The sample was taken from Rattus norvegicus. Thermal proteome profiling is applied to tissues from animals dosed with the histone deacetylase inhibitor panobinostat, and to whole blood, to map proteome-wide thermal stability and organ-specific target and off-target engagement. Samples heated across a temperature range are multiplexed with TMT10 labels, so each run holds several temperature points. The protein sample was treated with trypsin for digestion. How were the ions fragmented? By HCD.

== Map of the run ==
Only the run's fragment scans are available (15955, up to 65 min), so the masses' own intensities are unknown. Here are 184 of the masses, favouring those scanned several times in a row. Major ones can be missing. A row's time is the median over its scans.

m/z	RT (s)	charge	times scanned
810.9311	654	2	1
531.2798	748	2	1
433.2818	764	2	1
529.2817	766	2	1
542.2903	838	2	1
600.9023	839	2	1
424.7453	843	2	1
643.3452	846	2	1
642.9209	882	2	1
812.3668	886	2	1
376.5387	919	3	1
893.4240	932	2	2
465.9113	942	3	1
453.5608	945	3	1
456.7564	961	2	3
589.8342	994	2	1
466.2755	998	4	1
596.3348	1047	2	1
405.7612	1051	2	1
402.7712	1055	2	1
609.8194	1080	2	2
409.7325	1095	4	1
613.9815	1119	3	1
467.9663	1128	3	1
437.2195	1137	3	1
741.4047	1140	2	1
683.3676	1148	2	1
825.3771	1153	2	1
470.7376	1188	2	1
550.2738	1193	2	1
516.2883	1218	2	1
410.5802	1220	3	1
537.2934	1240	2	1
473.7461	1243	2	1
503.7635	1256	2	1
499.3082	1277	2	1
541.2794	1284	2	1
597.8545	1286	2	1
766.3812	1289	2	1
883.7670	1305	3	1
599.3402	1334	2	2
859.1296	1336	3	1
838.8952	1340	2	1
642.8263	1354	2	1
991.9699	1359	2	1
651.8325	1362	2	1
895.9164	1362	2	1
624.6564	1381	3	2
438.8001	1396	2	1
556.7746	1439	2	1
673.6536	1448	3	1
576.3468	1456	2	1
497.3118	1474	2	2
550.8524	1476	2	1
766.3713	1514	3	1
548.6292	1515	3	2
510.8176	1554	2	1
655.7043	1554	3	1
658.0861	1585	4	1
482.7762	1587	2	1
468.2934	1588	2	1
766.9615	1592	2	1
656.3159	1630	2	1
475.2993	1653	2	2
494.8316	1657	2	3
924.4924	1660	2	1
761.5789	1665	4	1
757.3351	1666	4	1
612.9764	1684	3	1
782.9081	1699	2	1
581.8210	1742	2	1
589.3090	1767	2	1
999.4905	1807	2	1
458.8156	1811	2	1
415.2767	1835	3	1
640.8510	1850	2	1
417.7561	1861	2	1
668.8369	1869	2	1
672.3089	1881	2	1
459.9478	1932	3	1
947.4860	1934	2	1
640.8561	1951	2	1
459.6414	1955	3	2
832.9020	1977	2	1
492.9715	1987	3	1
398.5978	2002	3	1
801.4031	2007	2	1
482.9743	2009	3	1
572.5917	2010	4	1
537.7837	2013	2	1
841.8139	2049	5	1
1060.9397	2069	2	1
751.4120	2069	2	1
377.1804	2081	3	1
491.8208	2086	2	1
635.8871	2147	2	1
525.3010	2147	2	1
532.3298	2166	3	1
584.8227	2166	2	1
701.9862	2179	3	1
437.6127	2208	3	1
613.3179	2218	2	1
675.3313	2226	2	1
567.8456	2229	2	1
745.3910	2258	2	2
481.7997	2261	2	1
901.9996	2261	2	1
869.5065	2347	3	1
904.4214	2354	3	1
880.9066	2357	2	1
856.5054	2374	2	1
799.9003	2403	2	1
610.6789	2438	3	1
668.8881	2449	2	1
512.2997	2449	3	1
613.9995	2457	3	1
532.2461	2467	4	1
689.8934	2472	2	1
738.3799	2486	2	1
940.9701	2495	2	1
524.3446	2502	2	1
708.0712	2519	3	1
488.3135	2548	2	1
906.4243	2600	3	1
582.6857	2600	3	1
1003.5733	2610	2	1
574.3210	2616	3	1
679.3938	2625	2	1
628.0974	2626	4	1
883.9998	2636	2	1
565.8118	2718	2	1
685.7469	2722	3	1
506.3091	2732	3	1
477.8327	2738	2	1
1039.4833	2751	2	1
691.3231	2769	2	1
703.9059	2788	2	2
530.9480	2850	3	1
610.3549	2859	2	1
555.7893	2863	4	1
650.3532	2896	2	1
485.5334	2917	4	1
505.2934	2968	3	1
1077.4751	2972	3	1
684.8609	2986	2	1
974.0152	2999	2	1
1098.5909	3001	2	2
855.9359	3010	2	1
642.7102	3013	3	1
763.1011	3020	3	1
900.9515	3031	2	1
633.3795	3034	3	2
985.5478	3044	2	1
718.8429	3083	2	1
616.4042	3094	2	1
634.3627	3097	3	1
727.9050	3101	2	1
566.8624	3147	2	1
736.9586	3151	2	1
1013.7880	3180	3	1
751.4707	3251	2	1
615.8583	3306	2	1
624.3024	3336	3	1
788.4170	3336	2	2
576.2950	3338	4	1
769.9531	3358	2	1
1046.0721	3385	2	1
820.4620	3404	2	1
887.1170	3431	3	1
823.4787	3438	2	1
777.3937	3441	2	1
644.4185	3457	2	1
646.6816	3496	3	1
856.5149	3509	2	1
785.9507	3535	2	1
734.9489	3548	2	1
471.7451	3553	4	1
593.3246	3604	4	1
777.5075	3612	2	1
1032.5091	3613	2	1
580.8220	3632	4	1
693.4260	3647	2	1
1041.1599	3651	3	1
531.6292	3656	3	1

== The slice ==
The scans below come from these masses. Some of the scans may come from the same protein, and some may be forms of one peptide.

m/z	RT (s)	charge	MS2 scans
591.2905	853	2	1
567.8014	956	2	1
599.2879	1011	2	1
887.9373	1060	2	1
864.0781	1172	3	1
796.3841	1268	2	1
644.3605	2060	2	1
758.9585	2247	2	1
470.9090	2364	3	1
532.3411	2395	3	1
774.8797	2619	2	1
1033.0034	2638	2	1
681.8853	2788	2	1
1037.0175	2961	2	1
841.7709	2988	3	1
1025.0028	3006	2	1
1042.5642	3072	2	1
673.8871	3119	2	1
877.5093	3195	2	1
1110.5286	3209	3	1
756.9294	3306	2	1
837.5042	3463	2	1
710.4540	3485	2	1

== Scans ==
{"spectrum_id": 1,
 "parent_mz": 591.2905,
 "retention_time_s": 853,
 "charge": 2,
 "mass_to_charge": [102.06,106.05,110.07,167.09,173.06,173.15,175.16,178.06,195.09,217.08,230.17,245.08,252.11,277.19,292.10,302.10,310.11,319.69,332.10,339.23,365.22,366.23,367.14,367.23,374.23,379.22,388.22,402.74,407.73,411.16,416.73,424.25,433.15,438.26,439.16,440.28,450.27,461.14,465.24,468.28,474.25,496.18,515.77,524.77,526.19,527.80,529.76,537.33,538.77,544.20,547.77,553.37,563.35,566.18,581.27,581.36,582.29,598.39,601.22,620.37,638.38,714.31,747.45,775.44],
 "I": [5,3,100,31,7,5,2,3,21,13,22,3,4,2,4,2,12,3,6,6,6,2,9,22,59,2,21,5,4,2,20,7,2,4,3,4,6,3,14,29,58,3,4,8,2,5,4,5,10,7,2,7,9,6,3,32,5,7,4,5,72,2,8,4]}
Marked peaks: 106.05 is y1 +S; 544.20 is y5; 601.22 is y6 +G; 714.31 is y7 +L; 367.23 is b1 +(+229.16)-H; 468.28 is b2 +T; 581.36 is b3 +L; 638.38 is b4 +G; 319.69 is b4 2+; 775.44 is b5 +H; 388.22 is b5 2+; 416.73 is b6 2+ +G; 474.25 is b7 2+ +D; 538.77 is b8 2+ +E; 217.08 is y2-H2O; 526.19 is y5-H2O; 450.27 is b2-H2O; 563.35 is b3-H2O; 620.37 is b4-H2O; 379.22 is b5-H2O 2+; 407.73 is b6-H2O 2+; 465.24 is b7-H2O 2+; 529.76 is b8-H2O 2+; 339.23 is a1; 440.28 is a2; 553.37 is a3; 747.45 is a5; 582.29 is parent-H2O 2+; 167.09 is int(GH-CO); 173.06 is int(GD); 195.09 is int(GH); 245.08 is int(DE); 252.11 is int(GHG); 302.10 is int(GDE); 310.11 is int(HGD); 367.14 is int(GHGD); 439.16 is int(HGDE); 102.06 is immonium E; 110.07 is immonium H; 230.17 is tag ion
Top hit: (+229.16)-HTLGHGDES
P(correct): 99%
From: Ferritin heavy chain (Fth1, P19132)

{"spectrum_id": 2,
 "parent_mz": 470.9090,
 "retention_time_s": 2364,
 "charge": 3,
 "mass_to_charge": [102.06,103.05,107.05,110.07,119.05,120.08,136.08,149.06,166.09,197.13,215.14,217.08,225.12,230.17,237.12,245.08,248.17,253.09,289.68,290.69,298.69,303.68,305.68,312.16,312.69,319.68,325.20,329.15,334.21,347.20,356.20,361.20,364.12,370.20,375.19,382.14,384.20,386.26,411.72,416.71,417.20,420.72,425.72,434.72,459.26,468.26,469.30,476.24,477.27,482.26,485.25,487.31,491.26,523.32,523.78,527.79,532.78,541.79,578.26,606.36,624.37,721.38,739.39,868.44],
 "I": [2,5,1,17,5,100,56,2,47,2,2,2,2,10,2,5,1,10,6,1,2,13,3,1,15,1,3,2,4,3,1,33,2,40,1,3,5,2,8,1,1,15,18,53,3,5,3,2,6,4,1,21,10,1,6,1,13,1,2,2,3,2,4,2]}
Marked peaks: 166.09 is y1 +F; 329.15 is y2 +Y; 487.31 is b2 +EK(+229.16); 624.37 is b3 +H; 312.69 is b3 2+; 739.39 is b4 +D; 370.20 is b4 2+; 868.44 is b5 +E; 434.72 is b5 2+; 491.26 is b6 2+ +L; 541.79 is b7 2+ +T; 469.30 is b2-H2O; 606.36 is b3-H2O; 303.68 is b3-H2O 2+; 721.38 is b4-H2O; 361.20 is b4-H2O 2+; 425.72 is b5-H2O 2+; 482.26 is b6-H2O 2+; 532.78 is b7-H2O 2+; 102.06 is a1; 197.13 is int(LT-H2O); 215.14 is int(LT); 217.08 is int(DE-CO); 245.08 is int(DE); 253.09 is int(HD); 364.12 is int(HDE-H2O); 382.14 is int(HDE); 110.07 is immonium H; 120.08 is immonium F; 136.08 is immonium Y; 230.17 is tag ion
Top hit: EK(+229.16)HDELTYF
P(correct): 99%
From: Cystatin-B (Cstb, P01041)

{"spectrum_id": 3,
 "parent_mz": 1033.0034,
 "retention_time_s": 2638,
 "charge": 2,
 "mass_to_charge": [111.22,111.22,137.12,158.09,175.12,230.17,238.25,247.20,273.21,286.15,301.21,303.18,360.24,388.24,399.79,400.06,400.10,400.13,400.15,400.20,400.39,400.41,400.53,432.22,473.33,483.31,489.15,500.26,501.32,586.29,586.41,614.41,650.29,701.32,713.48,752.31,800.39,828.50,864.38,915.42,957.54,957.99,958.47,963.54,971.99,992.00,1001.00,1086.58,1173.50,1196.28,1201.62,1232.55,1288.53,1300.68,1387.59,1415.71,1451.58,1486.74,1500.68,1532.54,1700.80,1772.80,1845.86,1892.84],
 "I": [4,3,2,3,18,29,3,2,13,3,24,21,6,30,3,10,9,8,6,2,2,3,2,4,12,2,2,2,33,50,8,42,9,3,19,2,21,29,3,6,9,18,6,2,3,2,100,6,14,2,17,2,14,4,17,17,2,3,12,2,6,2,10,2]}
Marked peaks: 175.12 is y1 +R; 303.18 is y2 +Q; 432.22 is y3 +E; 650.29 is y5 +AM(+15.99); 864.38 is y7 +VD; 1451.58 is y12; 301.21 is b1 +(+229.16)-A; 388.24 is b2 +S; 501.32 is b3 +L; 614.41 is b4 +L; 713.48 is b5 +V; 828.50 is b6 +D; 957.54 is b7 +E; 1086.58 is b8 +E; 1201.62 is b9 +D; 1300.68 is b10 +V; 1415.71 is b11 +D; 1486.74 is b12 +A; 158.09 is y1-NH3; 286.15 is y2-NH3; 586.29 is y5-CH4SO; 701.32 is y6-CH4SO; 800.39 is y7-CH4SO; 915.42 is y8-CH4SO; 1173.50 is y10-CH4SO; 1288.53 is y11-CH4SO; 1387.59 is y12-CH4SO; 1500.68 is y13-CH4SO; 1700.80 is y15-CH4SO; 483.31 is b3-H2O; 273.21 is a1; 360.24 is a2; 473.33 is a3; 586.41 is a4; 1001.00 is parent-CH4SO 2+; 489.15 is int(DEED); 230.17 is tag ion
Top hit: (+229.16)-ASLLVDEEDVDAM(+15.99)EQR
P(correct): 99%
From: Nuclear pore complex protein Nup98-Nup96 (Nup98, P49793)

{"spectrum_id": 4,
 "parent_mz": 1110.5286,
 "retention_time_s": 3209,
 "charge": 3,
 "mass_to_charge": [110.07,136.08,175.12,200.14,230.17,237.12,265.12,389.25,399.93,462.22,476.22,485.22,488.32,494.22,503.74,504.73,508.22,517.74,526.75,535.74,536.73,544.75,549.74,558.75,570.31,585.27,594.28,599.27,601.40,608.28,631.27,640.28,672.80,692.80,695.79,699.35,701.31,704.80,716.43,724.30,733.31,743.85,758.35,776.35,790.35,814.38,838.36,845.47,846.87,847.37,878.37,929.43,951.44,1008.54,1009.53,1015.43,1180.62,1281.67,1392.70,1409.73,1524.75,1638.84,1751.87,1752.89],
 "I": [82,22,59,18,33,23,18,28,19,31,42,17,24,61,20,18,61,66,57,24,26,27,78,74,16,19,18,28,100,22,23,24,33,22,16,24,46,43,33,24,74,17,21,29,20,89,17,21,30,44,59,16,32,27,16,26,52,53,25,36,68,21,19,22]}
Marked peaks: 175.12 is y1 +R; 389.25 is y3 +TL; 488.32 is y4 +V; 601.40 is y5 +I; 716.43 is y6 +D; 845.47 is y7 +E; 1008.54 is y8 +Y; 1180.62 is y10 +AT; 1281.67 is y11 +T; 1409.73 is y12 +Q; 1524.75 is y13 +D; 1751.87 is y15 +NI; 878.37 is b6; 1015.43 is b7 +H; 508.22 is b7 2+; 558.75 is b8 2+ +T; 640.28 is b9 2+ +Y; 704.80 is b10 2+ +E; 733.31 is b11 2+ +G; 846.87 is b13 2+ +LN; 1392.70 is y12-NH3; 570.31 is b4-CH4SO; 699.35 is b5-CH4SO; 814.38 is b6-CH4SO; 951.44 is b7-CH4SO; 549.74 is b8-H2O 2+; 631.27 is b9-H2O 2+; 695.79 is b10-H2O 2+; 724.30 is b11-H2O 2+; 838.36 is b13-NH3 2+; 237.12 is int(TY-CO); 265.12 is int(TY); 110.07 is immonium H; 136.08 is immonium Y; 230.17 is tag ion; 847.37 is b13 2+ 13C; 1752.89 is y15 13C
Top hit: (+229.16)-AGM(+15.99)EEDHTYEGLNIDQTATYEDIVTLR
P(correct): 99%
From: B-cell antigen receptor complex-associated protein beta chain (Cd79b, A6HK39)

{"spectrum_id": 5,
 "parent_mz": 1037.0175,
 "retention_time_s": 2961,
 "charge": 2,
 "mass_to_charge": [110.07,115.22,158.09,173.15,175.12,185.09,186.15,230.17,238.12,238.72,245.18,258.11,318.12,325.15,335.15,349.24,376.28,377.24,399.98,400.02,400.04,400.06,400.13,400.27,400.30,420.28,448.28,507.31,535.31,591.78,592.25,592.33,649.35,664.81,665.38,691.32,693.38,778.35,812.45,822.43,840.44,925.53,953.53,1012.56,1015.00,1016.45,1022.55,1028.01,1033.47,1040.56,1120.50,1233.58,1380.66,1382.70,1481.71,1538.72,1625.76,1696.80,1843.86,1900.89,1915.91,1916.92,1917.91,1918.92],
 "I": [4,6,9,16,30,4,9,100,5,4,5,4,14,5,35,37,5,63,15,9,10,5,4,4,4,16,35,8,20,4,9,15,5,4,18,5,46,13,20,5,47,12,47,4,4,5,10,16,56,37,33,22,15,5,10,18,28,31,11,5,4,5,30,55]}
Marked peaks: 175.12 is y1 +R; 335.15 is y2 +C(+57.02); 592.25 is y4 +QE; 691.32 is y5 +V; 778.35 is y6 +S; 1033.47 is y9 +PSA; 1120.50 is y10 +S; 1233.58 is y11 +L; 1380.66 is y12 +F; 1481.71 is y13 +T; 1538.72 is y14 +G; 1625.76 is y15 +S; 1696.80 is y16 +A; 377.24 is b1 +(+229.16)-F; 448.28 is b2 +A; 535.31 is b3 +S; 592.33 is b4 +G; 693.38 is b5 +T; 840.44 is b6 +F; 953.53 is b7 +L; 1040.56 is b8 +S; 1382.70 is b12; 158.09 is y1-NH3; 318.12 is y2-NH3; 1016.45 is y9-NH3; 822.43 is b6-H2O; 1022.55 is b8-H2O; 349.24 is a1; 420.28 is a2; 507.31 is a3; 665.38 is a5; 812.45 is a6; 925.53 is a7; 1012.56 is a8; 1028.01 is parent-H2O 2+; 185.09 is int(SP); 258.11 is int(QE); 230.17 is tag ion
Top hit: (+229.16)-FASGTFLSPSASVQEC(+57.02)R
P(correct): 99%
From: Nuclear pore complex protein Nup98-Nup96 (Nup98, P49793)

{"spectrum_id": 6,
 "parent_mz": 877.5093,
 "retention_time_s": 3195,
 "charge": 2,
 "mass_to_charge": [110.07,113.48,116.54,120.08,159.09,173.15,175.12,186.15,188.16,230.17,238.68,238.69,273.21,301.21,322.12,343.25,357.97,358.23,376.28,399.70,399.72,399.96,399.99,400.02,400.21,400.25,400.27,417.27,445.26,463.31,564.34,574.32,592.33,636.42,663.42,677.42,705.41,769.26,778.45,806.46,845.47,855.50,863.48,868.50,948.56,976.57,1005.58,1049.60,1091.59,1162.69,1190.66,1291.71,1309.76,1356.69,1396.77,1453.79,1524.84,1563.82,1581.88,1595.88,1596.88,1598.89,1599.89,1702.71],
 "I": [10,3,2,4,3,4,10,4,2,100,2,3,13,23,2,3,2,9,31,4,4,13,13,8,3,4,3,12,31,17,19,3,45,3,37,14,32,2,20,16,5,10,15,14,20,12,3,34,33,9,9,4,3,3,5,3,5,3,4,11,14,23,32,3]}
Marked peaks: 376.28 is y1 +K(+229.16); 463.31 is y2 +S; 663.42 is y4 +VT; 778.45 is y5 +D; 948.56 is y7 +GI; 1049.60 is y8 +T; 1162.69 is y9 +I; 1309.76 is y10 +F; 301.21 is b1 +(+229.16)-A; 358.23 is b2 +G; 445.26 is b3 +S; 592.33 is b4 +F; 705.41 is b5 +I; 806.46 is b6 +T; 863.48 is b7 +G; 976.57 is b8 +I; 1091.59 is b9 +D; 1190.66 is b10 +V; 1291.71 is b11 +T; 574.32 is b4-H2O; 845.47 is b7-H2O; 273.21 is a1; 417.27 is a3; 564.34 is a4; 677.42 is a5; 868.50 is parent-H2O 2+; 120.08 is immonium F; 230.17 is tag ion
Top hit: (+229.16)-AGSFITGIDVTSK(+229.16)
P(correct): 99%
From: Nuclear cap-binding protein subunit 3 (Ncbp3, D3ZXL5)

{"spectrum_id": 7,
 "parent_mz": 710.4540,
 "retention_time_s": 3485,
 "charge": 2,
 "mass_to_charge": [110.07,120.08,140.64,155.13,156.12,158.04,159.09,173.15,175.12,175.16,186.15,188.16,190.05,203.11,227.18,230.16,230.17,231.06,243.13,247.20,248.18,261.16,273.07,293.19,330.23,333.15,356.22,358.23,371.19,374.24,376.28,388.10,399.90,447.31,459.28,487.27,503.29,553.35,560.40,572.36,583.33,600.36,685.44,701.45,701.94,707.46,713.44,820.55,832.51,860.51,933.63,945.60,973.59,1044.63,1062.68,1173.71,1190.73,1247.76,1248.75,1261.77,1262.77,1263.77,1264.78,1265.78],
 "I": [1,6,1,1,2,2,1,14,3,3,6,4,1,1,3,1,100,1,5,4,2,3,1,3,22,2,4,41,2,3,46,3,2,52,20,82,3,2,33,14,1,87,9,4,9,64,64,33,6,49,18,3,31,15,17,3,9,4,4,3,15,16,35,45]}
Marked peaks: 376.28 is y1 +K(+229.16); 447.31 is y2 +A; 560.40 is y3 +L; 707.46 is y4 +F; 820.55 is y5 +I; 933.63 is y6 +L; 1062.68 is y7 +E; 358.23 is b1 +(+229.16)-Q; 487.27 is b2 +E; 600.36 is b3 +L; 713.44 is b4 +I; 860.51 is b5 +F; 973.59 is b6 +L; 1044.63 is b7 +A; 583.33 is b3-NH3; 330.23 is a1; 459.28 is a2; 572.36 is a3; 685.44 is a4; 832.51 is a5; 945.60 is a6; 701.45 is parent-H2O 2+; 701.94 is parent-NH3 2+; 227.18 is int(LI); 243.13 is int(EL); 261.16 is int(IF); 356.22 is int(ELI); 374.24 is int(LIF); 503.29 is int(ELIF); 120.08 is immonium F; 230.17 is tag ion
Top hit: (+229.16)-QELIFLAK(+229.16)
P(correct): 99%
From: Tax1-binding protein 1 homolog (Tax1bp1, Q66HA4)

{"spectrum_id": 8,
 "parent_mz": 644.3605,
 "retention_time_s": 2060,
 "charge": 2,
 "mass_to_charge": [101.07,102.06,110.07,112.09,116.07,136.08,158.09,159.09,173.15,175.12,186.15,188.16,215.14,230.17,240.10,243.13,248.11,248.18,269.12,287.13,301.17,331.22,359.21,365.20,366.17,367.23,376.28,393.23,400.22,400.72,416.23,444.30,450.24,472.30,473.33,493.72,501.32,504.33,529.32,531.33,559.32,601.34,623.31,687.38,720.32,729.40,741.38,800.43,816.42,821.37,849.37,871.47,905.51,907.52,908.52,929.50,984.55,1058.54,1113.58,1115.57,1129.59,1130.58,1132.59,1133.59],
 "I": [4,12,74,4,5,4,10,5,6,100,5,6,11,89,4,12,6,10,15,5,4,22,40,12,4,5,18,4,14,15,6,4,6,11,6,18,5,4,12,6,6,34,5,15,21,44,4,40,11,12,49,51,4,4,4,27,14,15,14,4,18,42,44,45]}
Marked peaks: 175.12 is y1 +R; 559.32 is y5; 687.38 is y6 +Q; 816.42 is y7 +E; 929.50 is y8 +L; 359.21 is b1 +(+229.16)-E; 472.30 is b2 +L; 601.34 is b3 +E; 729.40 is b4 +Q; 800.43 is b5 +A; 871.47 is b6 +A; 984.55 is b7 +L; 158.09 is y1-NH3; 287.13 is y2-NH3; 400.22 is y3-NH3; 331.22 is a1; 444.30 is a2; 215.14 is int(LE-CO); 243.13 is int(LE); 101.07 is immonium Q; 102.06 is immonium E; 112.09 is immonium R-NH3; 230.17 is tag ion
Top hit: (+229.16)-ELEQAALER
P(correct): 99%
From: Coiled-coil domain-containing protein 88B (Ccdc88b, D3ZTC4)

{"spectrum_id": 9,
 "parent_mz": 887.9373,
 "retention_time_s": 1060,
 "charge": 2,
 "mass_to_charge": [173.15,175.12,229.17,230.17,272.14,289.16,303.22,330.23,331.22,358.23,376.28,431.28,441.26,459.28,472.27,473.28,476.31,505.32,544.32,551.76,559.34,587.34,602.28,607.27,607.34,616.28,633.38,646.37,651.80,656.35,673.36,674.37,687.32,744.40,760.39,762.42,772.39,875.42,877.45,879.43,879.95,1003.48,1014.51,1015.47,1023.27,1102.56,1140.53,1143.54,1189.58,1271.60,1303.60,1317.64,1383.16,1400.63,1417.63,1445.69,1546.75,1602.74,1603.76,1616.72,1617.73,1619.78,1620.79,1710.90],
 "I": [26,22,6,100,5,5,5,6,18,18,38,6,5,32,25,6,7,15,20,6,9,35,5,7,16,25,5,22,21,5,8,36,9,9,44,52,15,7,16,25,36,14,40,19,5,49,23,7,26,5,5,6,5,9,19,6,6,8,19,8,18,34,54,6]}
Marked peaks: 175.12 is y1 +R; 289.16 is y2 +N; 473.28 is y4 +AI; 544.32 is y5 +A; 673.36 is y6 +E; 760.39 is y7 +S; 875.42 is y8 +D; 1003.48 is y9 +Q; 1140.53 is y10 +H; 1303.60 is y11 +Y; 1417.63 is y12 +N; 358.23 is b1 +(+229.16)-Q; 472.27 is b2 +N; 772.39 is b4 +YH; 1015.47 is b6 +QD; 551.76 is b7 2+ +S; 616.28 is b8 2+ +E; 651.80 is b9 2+ +A; 687.32 is b10 2+ +A; 272.14 is y2-NH3; 1400.63 is y12-NH3; 607.27 is b8-H2O 2+; 330.23 is a1; 607.34 is a3; 879.43 is parent-NH3 2+; 230.17 is tag ion
Top hit: (+229.16)-QNYHQDSEAAINR
P(correct): 99%
From: Ferritin heavy chain (Fth1, P19132)

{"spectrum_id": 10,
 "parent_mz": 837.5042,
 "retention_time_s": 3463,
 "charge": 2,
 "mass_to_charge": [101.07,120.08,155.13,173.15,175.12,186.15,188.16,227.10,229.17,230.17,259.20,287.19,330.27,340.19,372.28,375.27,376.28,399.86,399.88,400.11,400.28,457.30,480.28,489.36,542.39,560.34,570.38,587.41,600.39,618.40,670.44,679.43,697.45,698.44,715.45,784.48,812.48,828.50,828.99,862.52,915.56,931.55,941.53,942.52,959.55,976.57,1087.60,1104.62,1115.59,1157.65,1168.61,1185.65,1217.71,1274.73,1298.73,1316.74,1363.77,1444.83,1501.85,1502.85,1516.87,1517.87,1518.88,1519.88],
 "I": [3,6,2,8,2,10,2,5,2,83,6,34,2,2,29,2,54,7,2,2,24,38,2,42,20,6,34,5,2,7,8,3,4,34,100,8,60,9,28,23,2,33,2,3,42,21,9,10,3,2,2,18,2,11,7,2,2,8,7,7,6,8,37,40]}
Marked peaks: 376.28 is y1 +K(+229.16); 489.36 is y2 +L; 618.40 is y3 +E; 715.45 is y4 +P; 862.52 is y5 +F; 976.57 is y6 +N; 1104.62 is y7 +Q; 1217.71 is y8 +L; 1274.73 is y9 +G; 287.19 is b1 +(+229.16)-G; 400.28 is b2 +L; 457.30 is b3 +G; 570.38 is b4 +L; 698.44 is b5 +Q; 812.48 is b6 +N; 959.55 is b7 +F; 1185.65 is b9 +PE; 1298.73 is b10 +L; 600.39 is y3-H2O; 697.45 is y4-H2O; 1087.60 is y7-NH3; 942.52 is b7-NH3; 1168.61 is b9-NH3; 259.20 is a1; 372.28 is a2; 542.39 is a4; 670.44 is a5; 784.48 is a6; 931.55 is a7; 1157.65 is a9; 828.50 is parent-H2O 2+; 828.99 is parent-NH3 2+; 227.10 is int(PE); 340.19 is int(PEL); 101.07 is immonium Q; 120.08 is immonium F; 230.17 is tag ion
Top hit: (+229.16)-GLGLQNFPELK(+229.16)
P(correct): 99%
From: Uroporphyrinogen decarboxylase (Urod, A0A9K3Y7K6)

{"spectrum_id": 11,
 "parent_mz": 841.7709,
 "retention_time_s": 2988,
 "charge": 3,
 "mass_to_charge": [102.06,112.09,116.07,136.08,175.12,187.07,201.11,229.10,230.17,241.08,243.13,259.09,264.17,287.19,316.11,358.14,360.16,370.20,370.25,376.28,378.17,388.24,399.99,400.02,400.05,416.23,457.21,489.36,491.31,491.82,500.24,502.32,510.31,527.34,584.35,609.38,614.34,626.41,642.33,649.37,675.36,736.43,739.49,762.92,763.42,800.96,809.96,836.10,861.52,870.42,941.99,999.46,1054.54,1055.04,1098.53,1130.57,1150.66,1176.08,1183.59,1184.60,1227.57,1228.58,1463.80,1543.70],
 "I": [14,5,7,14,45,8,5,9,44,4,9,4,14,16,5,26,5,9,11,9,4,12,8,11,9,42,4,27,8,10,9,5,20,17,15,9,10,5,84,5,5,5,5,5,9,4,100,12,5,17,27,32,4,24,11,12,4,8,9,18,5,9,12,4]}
Marked peaks: 175.12 is y1 +R; 527.34 is y4 +PVR; 264.17 is y4 2+; 626.41 is y5 +V; 739.49 is y6 +I; 370.25 is y6 2+; 491.31 is y8 2+ +LE; 584.35 is y10 2+ +GE; 762.92 is y13 2+ +VEE; 1054.54 is y18 2+; 287.19 is b1 +(+229.16)-G; 416.23 is b2 +E; 642.33 is b4 +PE; 870.42 is b6 +PM; 999.46 is b7 +E; 1098.53 is b8 +V; 1227.57 is b9 +E; 510.31 is y4-NH3; 609.38 is y5-NH3; 1150.66 is y10-NH3; 388.24 is a2; 614.34 is a4; 836.10 is parent-NH3 3+; 187.07 is int(EG); 201.11 is int(PM-CO); 229.10 is int(PM); 241.08 is int(EE-H2O); 243.13 is int(EL); 259.09 is int(EE); 316.11 is int(EEG); 358.14 is int(EPM); 360.16 is int(MEV); 457.21 is int(PMEV); 102.06 is immonium E; 112.09 is immonium R-NH3; 230.17 is tag ion; 491.82 is y8 2+ 13C
Top hit: (+229.16)-GEPEPMEVEEGELEIVPVRR
P(correct): 99%
From: Nuclear cap-binding protein subunit 3 (Ncbp3, D3ZXL5)

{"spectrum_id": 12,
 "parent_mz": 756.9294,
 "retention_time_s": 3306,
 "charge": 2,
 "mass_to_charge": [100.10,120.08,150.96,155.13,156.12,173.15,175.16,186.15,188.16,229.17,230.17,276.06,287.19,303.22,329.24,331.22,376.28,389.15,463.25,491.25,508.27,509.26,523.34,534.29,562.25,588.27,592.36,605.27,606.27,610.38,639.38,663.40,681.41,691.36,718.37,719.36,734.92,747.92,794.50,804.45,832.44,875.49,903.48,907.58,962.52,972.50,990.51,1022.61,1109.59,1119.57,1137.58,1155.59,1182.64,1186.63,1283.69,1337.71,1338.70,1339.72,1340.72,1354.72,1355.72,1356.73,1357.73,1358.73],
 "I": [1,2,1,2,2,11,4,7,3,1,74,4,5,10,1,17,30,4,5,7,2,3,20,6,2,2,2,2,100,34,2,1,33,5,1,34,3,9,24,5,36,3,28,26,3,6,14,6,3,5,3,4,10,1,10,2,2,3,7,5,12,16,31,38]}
Marked peaks: 376.28 is y1 +K(+229.16); 523.34 is y2 +F; 610.38 is y3 +S; 681.41 is y4 +A; 794.50 is y5 +L; 907.58 is y6 +I; 1022.61 is y7 +D; 1182.64 is y8 +C(+57.02); 331.22 is b1 +(+229.16)-T; 491.25 is b2 +C(+57.02); 606.27 is b3 +D; 719.36 is b4 +I; 832.44 is b5 +L; 903.48 is b6 +A; 990.51 is b7 +S; 1137.58 is b8 +F; 592.36 is y3-H2O; 663.40 is y4-H2O; 588.27 is b3-H2O; 972.50 is b7-H2O; 1119.57 is b8-H2O; 303.22 is a1; 463.25 is a2; 691.36 is a4; 804.45 is a5; 875.49 is a6; 962.52 is a7; 1109.59 is a8; 747.92 is parent-H2O 2+; 276.06 is int(C(+57.02)D); 389.15 is int(C(+57.02)DI); 120.08 is immonium F; 230.17 is tag ion
Top hit: (+229.16)-TC(+57.02)DILASFK(+229.16)
P(correct): 99%
From: Serpin B6 (Serpinb6a, A0ABK0LM84)

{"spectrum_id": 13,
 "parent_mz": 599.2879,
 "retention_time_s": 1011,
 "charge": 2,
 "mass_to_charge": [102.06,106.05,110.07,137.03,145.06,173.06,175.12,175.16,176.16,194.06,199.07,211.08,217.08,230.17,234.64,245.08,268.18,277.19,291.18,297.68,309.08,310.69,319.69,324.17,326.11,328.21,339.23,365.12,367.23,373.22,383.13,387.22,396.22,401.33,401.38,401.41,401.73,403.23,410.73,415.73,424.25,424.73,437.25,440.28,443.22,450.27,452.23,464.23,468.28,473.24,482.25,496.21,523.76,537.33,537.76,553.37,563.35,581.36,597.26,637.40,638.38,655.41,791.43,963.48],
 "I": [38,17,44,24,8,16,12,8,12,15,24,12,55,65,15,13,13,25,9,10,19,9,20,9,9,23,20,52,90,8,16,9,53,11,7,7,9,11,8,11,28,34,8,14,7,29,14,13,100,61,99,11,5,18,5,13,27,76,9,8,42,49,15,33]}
Relative to scan 1, the neutral mass is about 15.99 Da heavier. Recurring here: scan 1's b1, b2, b3, b4, b4 2+ and y1. Moved by the same mass, divided by the ion's charge: that scan's b5 to 791.43, b5 2+ to 396.22, b6 2+ to 424.73, b7 2+ to 482.25.
Marked peaks: 106.05 is y1 +S; 367.23 is b1 +(+229.16)-H; 468.28 is b2 +T; 581.36 is b3 +L; 638.38 is b4 +G; 319.69 is b4 2+; 791.43 is b5 +H(+15.99); 396.22 is b5 2+; 424.73 is b6 2+ +G; 963.48 is b7 +D; 482.25 is b7 2+; 217.08 is y2-H2O; 450.27 is b2-H2O; 563.35 is b3-H2O; 310.69 is b4-H2O 2+; 387.22 is b5-H2O 2+; 415.73 is b6-H2O 2+; 473.24 is b7-H2O 2+; 537.76 is b8-H2O 2+; 339.23 is a1; 440.28 is a2; 553.37 is a3; 145.06 is int(GD-CO); 173.06 is int(GD); 211.08 is int(GH(+15.99)); 245.08 is int(DE); 324.17 is int(LGH(+15.99)); 326.11 is int(H(+15.99)GD); 383.13 is int(GH(+15.99)GD); 102.06 is immonium E; 110.07 is immonium H; 230.17 is tag ion
Top hit: (+229.16)-HTLGH(+15.99)GDES
P(correct): 90%
From: Ferritin heavy chain (Fth1, P19132)

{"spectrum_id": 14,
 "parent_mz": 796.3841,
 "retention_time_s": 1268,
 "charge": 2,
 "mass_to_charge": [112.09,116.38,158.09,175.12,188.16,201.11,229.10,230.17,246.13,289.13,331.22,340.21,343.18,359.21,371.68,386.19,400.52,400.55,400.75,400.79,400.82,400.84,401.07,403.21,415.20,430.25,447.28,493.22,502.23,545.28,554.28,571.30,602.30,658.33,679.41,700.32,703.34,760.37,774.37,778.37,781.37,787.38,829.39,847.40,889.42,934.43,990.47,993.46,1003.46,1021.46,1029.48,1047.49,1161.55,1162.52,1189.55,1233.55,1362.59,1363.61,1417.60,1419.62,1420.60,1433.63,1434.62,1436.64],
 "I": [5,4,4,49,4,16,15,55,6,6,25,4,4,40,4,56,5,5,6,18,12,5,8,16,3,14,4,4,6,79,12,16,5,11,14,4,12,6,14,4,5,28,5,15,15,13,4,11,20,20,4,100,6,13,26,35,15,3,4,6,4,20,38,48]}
Marked peaks: 175.12 is y1 +R; 403.21 is y3 +PM; 571.30 is y5 +PA; 658.33 is y6 +S; 889.42 is y9 +GSS; 990.47 is y10 +T; 1047.49 is y11 +G; 1162.52 is y12 +D; 1233.55 is y13 +A; 359.21 is b1 +(+229.16)-E; 430.25 is b2 +A; 545.28 is b3 +D; 602.30 is b4 +G; 703.34 is b5 +T; 760.37 is b6 +G; 847.40 is b7 +S; 934.43 is b8 +S; 1021.46 is b9 +S; 1189.55 is b11 +PA; 158.09 is y1-NH3; 289.13 is y2-NH3; 386.19 is y3-NH3; 554.28 is y5-NH3; 1029.48 is y11-H2O; 829.39 is b7-H2O; 1003.46 is b9-H2O; 331.22 is a1; 993.46 is a9; 1161.55 is a11; 787.38 is parent-H2O 2+; 201.11 is int(PM-CO); 229.10 is int(PM); 112.09 is immonium R-NH3; 230.17 is tag ion
Top hit: (+229.16)-EADGTGSSSPAPMR
P(correct): 99%
From: Coiled-coil domain-containing protein 88B (Ccdc88b, D3ZTC4)

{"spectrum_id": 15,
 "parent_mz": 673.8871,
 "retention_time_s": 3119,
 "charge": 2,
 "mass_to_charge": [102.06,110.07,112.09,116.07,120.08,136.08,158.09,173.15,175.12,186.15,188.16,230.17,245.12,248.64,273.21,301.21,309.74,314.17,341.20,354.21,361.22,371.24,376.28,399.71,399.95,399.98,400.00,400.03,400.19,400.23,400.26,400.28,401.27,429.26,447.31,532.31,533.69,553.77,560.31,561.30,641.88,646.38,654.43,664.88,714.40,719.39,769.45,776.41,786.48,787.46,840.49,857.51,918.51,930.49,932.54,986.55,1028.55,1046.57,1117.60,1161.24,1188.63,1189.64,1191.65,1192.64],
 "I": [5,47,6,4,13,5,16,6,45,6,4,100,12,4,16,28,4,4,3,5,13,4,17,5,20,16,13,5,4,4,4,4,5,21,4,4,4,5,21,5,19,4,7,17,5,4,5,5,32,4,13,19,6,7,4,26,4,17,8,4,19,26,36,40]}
Marked peaks: 175.12 is y1 +R; 361.22 is y3 +VS; 561.30 is y5 +AE; 787.46 is y7 +LL; 918.51 is y8 +M; 1046.57 is y9 +Q; 301.21 is b1 +(+229.16)-A; 429.26 is b2 +Q; 560.31 is b3 +M; 786.48 is b5 +LL; 857.51 is b6 +A; 986.55 is b7 +E; 158.09 is y1-NH3; 245.12 is y2-NH3; 1028.55 is y9-H2O; 769.45 is b5-NH3; 840.49 is b6-NH3; 273.21 is a1; 401.27 is a2; 532.31 is a3; 664.88 is parent-H2O 2+; 314.17 is int(LAE); 102.06 is immonium E; 112.09 is immonium R-NH3; 230.17 is tag ion
Top hit: (+229.16)-AQMLLAEVSR
P(correct): 99%
From: Coiled-coil domain-containing protein 88B (Ccdc88b, D3ZTC4)

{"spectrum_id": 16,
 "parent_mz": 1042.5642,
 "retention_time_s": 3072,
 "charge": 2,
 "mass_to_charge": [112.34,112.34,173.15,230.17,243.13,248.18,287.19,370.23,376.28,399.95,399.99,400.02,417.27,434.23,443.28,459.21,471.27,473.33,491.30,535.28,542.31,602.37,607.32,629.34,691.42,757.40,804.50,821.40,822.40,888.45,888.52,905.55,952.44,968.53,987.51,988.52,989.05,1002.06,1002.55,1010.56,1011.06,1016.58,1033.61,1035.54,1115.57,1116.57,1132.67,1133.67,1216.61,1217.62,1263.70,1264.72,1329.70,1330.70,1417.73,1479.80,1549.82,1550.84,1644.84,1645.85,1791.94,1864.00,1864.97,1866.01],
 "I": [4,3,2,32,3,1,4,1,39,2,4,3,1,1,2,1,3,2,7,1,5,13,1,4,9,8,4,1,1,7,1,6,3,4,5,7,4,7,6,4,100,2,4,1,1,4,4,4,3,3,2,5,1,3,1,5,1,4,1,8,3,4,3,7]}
Marked peaks: 376.28 is y1 +K(+229.16); 491.30 is y2 +D; 691.42 is y4 +SL; 804.50 is y5 +L; 905.55 is y6 +T; 1033.61 is y7 +Q; 1132.67 is y8 +V; 287.19 is b1 +(+229.16)-G; 434.23 is b2 +M(+15.99); 535.28 is b3 +T; 821.40 is b6 +ASQ; 952.44 is b7 +M; 888.52 is y6-NH3; 1016.58 is y7-NH3; 370.23 is b2-CH4SO; 471.27 is b3-CH4SO; 542.31 is b4-CH4SO; 629.34 is b5-CH4SO; 757.40 is b6-CH4SO; 888.45 is b7-CH4SO; 987.51 is b8-CH4SO; 1115.57 is b9-CH4SO; 1216.61 is b10-CH4SO; 1329.70 is b11-CH4SO; 1644.84 is b14-CH4SO; 1010.56 is parent-CH4SO 2+; 230.17 is tag ion; 822.40 is b6 13C; 1133.67 is y8 13C; 1217.62 is b10-CH4SO 13C
Top hit: (+229.16)-GM(+15.99)TASQMVQTLSLDK(+229.16)
P(correct): 99%
From: Serpin B6 (Serpinb6a, A0ABK0LM84)

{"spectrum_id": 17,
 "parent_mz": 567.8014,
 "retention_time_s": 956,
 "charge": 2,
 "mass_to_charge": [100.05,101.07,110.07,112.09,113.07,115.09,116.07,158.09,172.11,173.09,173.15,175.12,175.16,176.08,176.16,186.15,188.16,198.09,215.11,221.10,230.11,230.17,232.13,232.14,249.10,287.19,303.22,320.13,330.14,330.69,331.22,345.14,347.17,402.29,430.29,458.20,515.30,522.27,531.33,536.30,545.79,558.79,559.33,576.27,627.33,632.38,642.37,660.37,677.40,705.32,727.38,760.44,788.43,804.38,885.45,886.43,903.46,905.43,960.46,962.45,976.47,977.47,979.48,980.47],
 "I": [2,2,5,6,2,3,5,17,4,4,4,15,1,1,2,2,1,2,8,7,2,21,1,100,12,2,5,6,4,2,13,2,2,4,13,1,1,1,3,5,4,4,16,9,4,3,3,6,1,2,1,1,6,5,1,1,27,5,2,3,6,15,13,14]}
Marked peaks: 175.12 is y1 +R; 232.14 is y2 +G; 347.17 is y3 +N(+0.98); 576.27 is y5 +TQ; 705.32 is y6 +E; 804.38 is y7 +V; 331.22 is b1 +(+229.16)-T; 430.29 is b2 +V; 559.33 is b3 +E; 660.37 is b4 +T; 788.43 is b5 +Q; 903.46 is b6 +N(+0.98); 158.09 is y1-NH3; 215.11 is y2-NH3; 330.14 is y3-NH3; 458.20 is y4-NH3; 642.37 is b4-H2O; 885.45 is b6-H2O; 886.43 is b6-NH3; 303.22 is a1; 402.29 is a2; 531.33 is a3; 632.38 is a4; 760.44 is a5; 558.79 is parent-H2O 2+; 230.11 is int(TQ); 345.14 is int(TQN(+0.98)); 101.07 is immonium Q; 112.09 is immonium R-NH3; 230.17 is tag ion
Top hit: (+229.16)-TVETQN(+0.98)GR
P(correct): 99%
From: Coiled-coil domain-containing protein 88B (Ccdc88b, D3ZTC4)

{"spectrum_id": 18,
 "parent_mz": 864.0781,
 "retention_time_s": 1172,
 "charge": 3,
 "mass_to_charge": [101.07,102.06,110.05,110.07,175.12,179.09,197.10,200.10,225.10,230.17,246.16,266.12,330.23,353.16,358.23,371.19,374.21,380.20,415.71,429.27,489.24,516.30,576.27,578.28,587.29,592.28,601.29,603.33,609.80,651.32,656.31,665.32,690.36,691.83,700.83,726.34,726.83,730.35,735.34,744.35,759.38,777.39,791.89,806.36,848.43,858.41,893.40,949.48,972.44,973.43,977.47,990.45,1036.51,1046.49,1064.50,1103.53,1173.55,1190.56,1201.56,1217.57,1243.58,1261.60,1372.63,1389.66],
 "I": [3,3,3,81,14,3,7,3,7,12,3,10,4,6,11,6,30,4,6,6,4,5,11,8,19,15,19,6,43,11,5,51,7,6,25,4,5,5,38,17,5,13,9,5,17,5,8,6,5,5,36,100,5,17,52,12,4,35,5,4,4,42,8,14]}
Marked peaks: 175.12 is y1 +R; 246.16 is y2 +A; 374.21 is y3 +Q; 489.24 is y4 +D; 576.27 is y5 +S; 806.36 is y7 +TE; 893.40 is y8 +S; 990.45 is y9 +P; 1103.53 is y10 +L; 1190.56 is y11 +S; 1261.60 is y12 +A; 1389.66 is y13 +Q; 358.23 is b1 +(+229.16)-Q; 429.27 is b2 +A; 516.30 is b3 +S; 603.33 is b4 +S; 690.36 is b5 +S; 777.39 is b6 +S; 848.43 is b7 +A; 977.47 is b8 +E; 1064.50 is b9 +S; 1201.56 is b10 +H; 601.29 is b10 2+; 665.32 is b11 2+ +Q; 700.83 is b12 2+ +A; 744.35 is b13 2+ +S; 972.44 is y9-H2O; 973.43 is y9-NH3; 1243.58 is y12-H2O; 1372.63 is y13-NH3; 759.38 is b6-H2O; 1046.49 is b9-H2O; 592.28 is b10-H2O 2+; 656.31 is b11-H2O 2+; 691.83 is b12-H2O 2+; 735.34 is b13-H2O 2+; 791.89 is b14-H2O 2+; 330.23 is a1; 949.48 is a8; 1036.51 is a9; 858.41 is parent-NH3 3+; 197.10 is int(SH-CO); 200.10 is int(QA); 225.10 is int(SH); 266.12 is int(HQ); 353.16 is int(SHQ); 101.07 is immonium Q; 102.06 is immonium E; 110.07 is immonium H; 230.17 is tag ion
Top hit: (+229.16)-QASSSSAESHQASLPSTESDQAR
P(correct): 99%
From: LIM domain 7 (Lmo7, A0ABK0LP56)

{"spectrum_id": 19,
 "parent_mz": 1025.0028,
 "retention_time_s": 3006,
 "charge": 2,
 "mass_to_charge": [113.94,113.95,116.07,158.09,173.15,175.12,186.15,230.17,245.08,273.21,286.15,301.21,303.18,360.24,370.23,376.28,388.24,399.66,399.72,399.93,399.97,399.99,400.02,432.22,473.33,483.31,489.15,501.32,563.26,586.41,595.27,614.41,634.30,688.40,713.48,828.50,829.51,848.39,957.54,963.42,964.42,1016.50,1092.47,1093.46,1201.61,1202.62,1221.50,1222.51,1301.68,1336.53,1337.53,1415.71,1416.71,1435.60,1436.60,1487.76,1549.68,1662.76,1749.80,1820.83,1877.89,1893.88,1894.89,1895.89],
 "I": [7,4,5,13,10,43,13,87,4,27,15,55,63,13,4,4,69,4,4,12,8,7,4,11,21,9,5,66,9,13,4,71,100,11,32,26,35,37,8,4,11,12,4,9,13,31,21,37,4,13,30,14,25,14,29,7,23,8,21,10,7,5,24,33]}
Relative to scan 3, this peptide measures about 16.00 Da lighter. The peaks in common include scan 3's b5, b6, b7, b9, b11, y1, y2 and y3. Moved by the same mass: scan 3's y5 to 634.30, y7 to 848.39, y12 to 1435.60.
Marked peaks: 175.12 is y1 +R; 303.18 is y2 +Q; 432.22 is y3 +E; 563.26 is y4 +M; 634.30 is y5 +A; 848.39 is y7 +VD; 963.42 is y8 +D; 1092.47 is y9 +E; 1221.50 is y10 +E; 1336.53 is y11 +D; 1435.60 is y12 +V; 301.21 is b1 +(+229.16)-A; 388.24 is b2 +S; 501.32 is b3 +L; 614.41 is b4 +L; 713.48 is b5 +V; 828.50 is b6 +D; 957.54 is b7 +E; 1201.61 is b9 +ED; 1415.71 is b11 +VD; 158.09 is y1-NH3; 286.15 is y2-NH3; 370.23 is b2-H2O; 483.31 is b3-H2O; 273.21 is a1; 360.24 is a2; 473.33 is a3; 586.41 is a4; 245.08 is int(DE); 489.15 is int(DEED); 230.17 is tag ion
Top hit: (+229.16)-ASLLVDEEDVDAMEQR
P(correct): 99%
From: Nuclear pore complex protein Nup98-Nup96 (Nup98, P49793)

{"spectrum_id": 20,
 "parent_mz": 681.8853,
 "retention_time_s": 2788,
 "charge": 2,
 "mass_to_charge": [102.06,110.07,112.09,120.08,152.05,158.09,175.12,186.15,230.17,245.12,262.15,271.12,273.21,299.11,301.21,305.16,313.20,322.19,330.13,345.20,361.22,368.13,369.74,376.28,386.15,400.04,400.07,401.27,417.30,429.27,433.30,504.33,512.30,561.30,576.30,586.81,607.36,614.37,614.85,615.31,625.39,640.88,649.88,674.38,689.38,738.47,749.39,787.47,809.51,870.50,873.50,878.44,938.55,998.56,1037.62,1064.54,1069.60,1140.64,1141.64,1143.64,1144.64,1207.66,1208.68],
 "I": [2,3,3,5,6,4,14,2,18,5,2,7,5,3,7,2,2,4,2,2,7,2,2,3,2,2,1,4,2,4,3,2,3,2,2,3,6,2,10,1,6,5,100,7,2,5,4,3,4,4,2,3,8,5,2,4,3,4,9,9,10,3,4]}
Against scan 15, this peptide measures about 16.00 Da heavier. Recurring here: scan 15's b1, b2, y1, y3, y5 and y7. Moved by the same mass: that scan's b3 to 576.30, b6 to 873.50.
Marked peaks: 175.12 is y1 +R; 262.15 is y2 +S; 361.22 is y3 +V; 561.30 is y5 +AE; 787.47 is y7 +LL; 301.21 is b1 +(+229.16)-A; 429.27 is b2 +Q; 576.30 is b3 +M(+15.99); 689.38 is b4 +L; 873.50 is b6 +LA; 158.09 is y1-NH3; 245.12 is y2-NH3; 870.50 is y8-CH4SO; 998.56 is y9-CH4SO; 512.30 is b3-CH4SO; 625.39 is b4-CH4SO; 738.47 is b5-CH4SO; 809.51 is b6-CH4SO; 938.55 is b7-CH4SO; 1037.62 is b8-CH4SO; 273.21 is a1; 401.27 is a2; 649.88 is parent-CH4SO 2+; 102.06 is immonium E; 112.09 is immonium R-NH3; 230.17 is tag ion
Top hit: (+229.16)-AQM(+15.99)LLAEVSR
P(correct): 99%
From: Coiled-coil domain-containing protein 88B (Ccdc88b, D3ZTC4)

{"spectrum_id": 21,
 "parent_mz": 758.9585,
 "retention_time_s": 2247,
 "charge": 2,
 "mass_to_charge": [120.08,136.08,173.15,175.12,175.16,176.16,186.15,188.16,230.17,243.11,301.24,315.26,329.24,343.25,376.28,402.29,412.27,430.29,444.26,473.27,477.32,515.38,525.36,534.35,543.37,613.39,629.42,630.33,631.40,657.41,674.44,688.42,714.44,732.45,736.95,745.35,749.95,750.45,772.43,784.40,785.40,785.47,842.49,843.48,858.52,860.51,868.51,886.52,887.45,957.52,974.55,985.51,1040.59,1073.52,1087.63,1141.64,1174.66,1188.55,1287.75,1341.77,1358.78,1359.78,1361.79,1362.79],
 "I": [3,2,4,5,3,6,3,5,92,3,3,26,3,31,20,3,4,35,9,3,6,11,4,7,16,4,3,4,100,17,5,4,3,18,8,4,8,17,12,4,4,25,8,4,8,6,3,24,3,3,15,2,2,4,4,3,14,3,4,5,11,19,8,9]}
Marked peaks: 376.28 is y1 +K(+229.16); 477.32 is y2 +T; 534.35 is y3 +G; 631.40 is y4 +P; 732.45 is y5 +T; 860.51 is y6 +Q; 974.55 is y7 +N; 1087.63 is y8 +I; 1174.66 is y9 +S; 343.25 is b1 +(+229.16)-I; 430.29 is b2 +S; 543.37 is b3 +I; 657.41 is b4 +N; 785.47 is b5 +Q; 886.52 is b6 +T; 1040.59 is b8 +PG; 1141.64 is b9 +T; 613.39 is y4-H2O; 714.44 is y5-H2O; 842.49 is y6-H2O; 843.48 is y6-NH3; 957.52 is y7-NH3; 412.27 is b2-H2O; 525.36 is b3-H2O; 868.51 is b6-H2O; 315.26 is a1; 402.29 is a2; 515.38 is a3; 629.42 is a4; 858.52 is a6; 749.95 is parent-H2O 2+; 750.45 is parent-NH3 2+; 243.11 is int(NQ); 230.17 is tag ion
Top hit: (+229.16)-ISINQTPGTK(+229.16)
P(correct): 99%
From: LIM domain 7 (Lmo7, A0ABK0LP56)

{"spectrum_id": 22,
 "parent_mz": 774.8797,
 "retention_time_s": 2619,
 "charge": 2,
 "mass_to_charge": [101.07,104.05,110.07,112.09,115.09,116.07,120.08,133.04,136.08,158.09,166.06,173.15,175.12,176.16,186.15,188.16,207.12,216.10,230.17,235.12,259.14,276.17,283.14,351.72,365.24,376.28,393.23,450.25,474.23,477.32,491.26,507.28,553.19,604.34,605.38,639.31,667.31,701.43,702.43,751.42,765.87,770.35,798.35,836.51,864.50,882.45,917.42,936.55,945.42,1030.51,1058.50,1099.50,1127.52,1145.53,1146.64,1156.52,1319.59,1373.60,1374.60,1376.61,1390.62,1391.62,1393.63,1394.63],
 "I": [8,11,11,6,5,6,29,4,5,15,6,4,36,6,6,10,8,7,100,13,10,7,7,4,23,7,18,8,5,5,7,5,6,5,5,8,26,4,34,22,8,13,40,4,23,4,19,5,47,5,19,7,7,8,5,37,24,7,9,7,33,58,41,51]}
Marked peaks: 175.12 is y1 +R; 276.17 is y2 +T; 491.26 is y4 +SQ; 604.34 is y5 +L; 751.42 is y6 +F; 882.45 is y7 +M; 1099.50 is y9 +GC(+57.02); 1156.52 is y10 +G; 393.23 is b1 +(+229.16)-Y; 450.25 is b2 +G; 507.28 is b3 +G; 667.31 is b4 +C(+57.02); 798.35 is b5 +M; 945.42 is b6 +F; 1058.50 is b7 +L; 1145.53 is b8 +S; 158.09 is y1-NH3; 259.14 is y2-NH3; 474.23 is y4-NH3; 1127.52 is b8-H2O; 365.24 is a1; 639.31 is a4; 770.35 is a5; 917.42 is a6; 1030.51 is a7; 765.87 is parent-H2O 2+; 216.10 is int(SQ); 101.07 is immonium Q; 104.05 is immonium M; 112.09 is immonium R-NH3; 120.08 is immonium F; 133.04 is immonium C(cam); 136.08 is immonium Y; 230.17 is tag ion
Top hit: (+229.16)-YGGC(+57.02)MFLSQTR
P(correct): 99%
From: Killer cell lectin-like receptor subfamily A, member 12-like (Ly49si2, A0A0G2K9Z9)

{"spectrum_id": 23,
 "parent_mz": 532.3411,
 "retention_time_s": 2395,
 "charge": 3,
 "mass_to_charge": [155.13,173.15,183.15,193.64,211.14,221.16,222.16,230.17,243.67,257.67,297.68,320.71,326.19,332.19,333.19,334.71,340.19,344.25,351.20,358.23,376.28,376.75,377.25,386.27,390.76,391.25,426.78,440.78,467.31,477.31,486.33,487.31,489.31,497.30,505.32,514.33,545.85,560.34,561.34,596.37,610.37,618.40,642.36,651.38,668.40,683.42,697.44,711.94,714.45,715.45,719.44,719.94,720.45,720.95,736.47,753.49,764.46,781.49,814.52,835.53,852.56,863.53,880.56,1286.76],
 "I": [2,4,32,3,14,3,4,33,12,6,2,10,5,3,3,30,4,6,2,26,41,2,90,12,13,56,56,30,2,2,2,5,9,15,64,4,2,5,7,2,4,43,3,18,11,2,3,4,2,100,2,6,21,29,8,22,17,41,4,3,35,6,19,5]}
Marked peaks: 376.28 is y1 +K(+229.16); 505.32 is y2 +E; 618.40 is y3 +L; 715.45 is y4 +P; 358.23 is y4 2+; 814.52 is y5 +V; 386.27 is b1 +(+229.16)-R; 193.64 is b1 2+; 514.33 is b2 +Q; 257.67 is b2 2+; 668.40 is b4 +PG; 334.71 is b4 2+; 781.49 is b5 +L; 391.25 is b5 2+; 880.56 is b6 +V; 440.78 is b6 2+; 489.31 is b7 2+ +P; 545.85 is b8 2+ +L; 610.37 is b9 2+ +E; 487.31 is y2-H2O; 697.44 is y4-H2O; 596.37 is y9-H2O 2+; 497.30 is b2-NH3; 297.68 is b3-NH3 2+; 651.38 is b4-NH3; 326.19 is b4-NH3 2+; 764.46 is b5-NH3; 863.53 is b6-NH3; 486.33 is a2; 753.49 is a5; 852.56 is a6; 183.15 is int(PL-CO); 211.14 is int(PL); 340.19 is int(PLE); 230.17 is tag ion
Top hit: (+229.16)-RQPGLVPLEK(+229.16)
P(correct): 99%
From: Nuclear pore complex protein Nup98-Nup96 (Nup98, P49793)

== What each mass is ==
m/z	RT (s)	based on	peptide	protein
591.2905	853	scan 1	(+229.16)-HTLGHGDES	Fth1
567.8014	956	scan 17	(+229.16)-TVETQN(+0.98)GR	Ccdc88b
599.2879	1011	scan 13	(+229.16)-HTLGH(+15.99)GDES	Fth1
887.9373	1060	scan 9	(+229.16)-QNYHQDSEAAINR	Fth1
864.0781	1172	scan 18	(+229.16)-QASSSSAESHQASLPSTESDQAR	Lmo7
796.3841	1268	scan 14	(+229.16)-EADGTGSSSPAPMR	Ccdc88b
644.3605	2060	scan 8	(+229.16)-ELEQAALER	Ccdc88b
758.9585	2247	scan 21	(+229.16)-ISINQTPGTK(+229.16)	Lmo7
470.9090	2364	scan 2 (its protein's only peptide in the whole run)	EK(+229.16)HDELTYF	Cstb (rests on one peptide)
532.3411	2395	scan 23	(+229.16)-RQPGLVPLEK(+229.16)	Nup98
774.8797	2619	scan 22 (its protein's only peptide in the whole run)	(+229.16)-YGGC(+57.02)MFLSQTR	Ly49si2 (rests on one peptide)
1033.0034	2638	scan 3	(+229.16)-ASLLVDEEDVDAM(+15.99)EQR	Nup98
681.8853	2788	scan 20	(+229.16)-AQM(+15.99)LLAEVSR	Ccdc88b
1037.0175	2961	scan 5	(+229.16)-FASGTFLSPSASVQEC(+57.02)R	Nup98
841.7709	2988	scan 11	(+229.16)-GEPEPMEVEEGELEIVPVRR	Ncbp3
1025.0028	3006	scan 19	(+229.16)-ASLLVDEEDVDAMEQR	Nup98
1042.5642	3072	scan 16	(+229.16)-GM(+15.99)TASQMVQTLSLDK(+229.16)	Serpinb6a
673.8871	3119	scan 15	(+229.16)-AQMLLAEVSR	Ccdc88b
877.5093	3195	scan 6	(+229.16)-AGSFITGIDVTSK(+229.16)	Ncbp3
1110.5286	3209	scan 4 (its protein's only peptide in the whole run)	(+229.16)-AGM(+15.99)EEDHTYEGLNIDQTATYEDIVTLR	Cd79b (rests on one peptide)
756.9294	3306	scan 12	(+229.16)-TC(+57.02)DILASFK(+229.16)	Serpinb6a
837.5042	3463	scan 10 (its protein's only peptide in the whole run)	(+229.16)-GLGLQNFPELK(+229.16)	Urod (rests on one peptide)
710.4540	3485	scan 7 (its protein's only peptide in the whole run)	(+229.16)-QELIFLAK(+229.16)	Tax1bp1 (rests on one peptide)

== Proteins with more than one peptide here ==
- Scans 1, 9 and 13: 2 peptides of Ferritin heavy chain (Fth1, P19132). These scans cover residues 11-23 and 174-182 of its 182 residues.
- Scans 3, 5, 19 and 23: 3 peptides of Nuclear pore complex protein Nup98-Nup96 (Nup98, P49793). These scans cover residues 996-1011, 1052-1068 and 1112-1121 of its 1816 residues.
- Scans 6 and 11: 2 peptides of Nuclear cap-binding protein subunit 3 (Ncbp3, D3ZXL5). These scans cover residues 35-54 and 71-83 of its 615 residues.
- Scans 8, 14, 15, 17 and 20: 4 peptides of Coiled-coil domain-containing protein 88B (Ccdc88b, D3ZTC4). These scans cover residues 894-902, 972-979, 1168-1177 and 1362-1375 of its 1476 residues.
- Scans 12 and 16: 2 peptides of Serpin B6 (Serpinb6a, A0ABK0LM84). These scans cover residues 111-125 and 165-173 of its 443 residues.
- Scans 18 and 21: 2 peptides of LIM domain 7 (Lmo7, A0ABK0LP56). These scans cover residues 829-851 and 1070-1079 of its 1729 residues.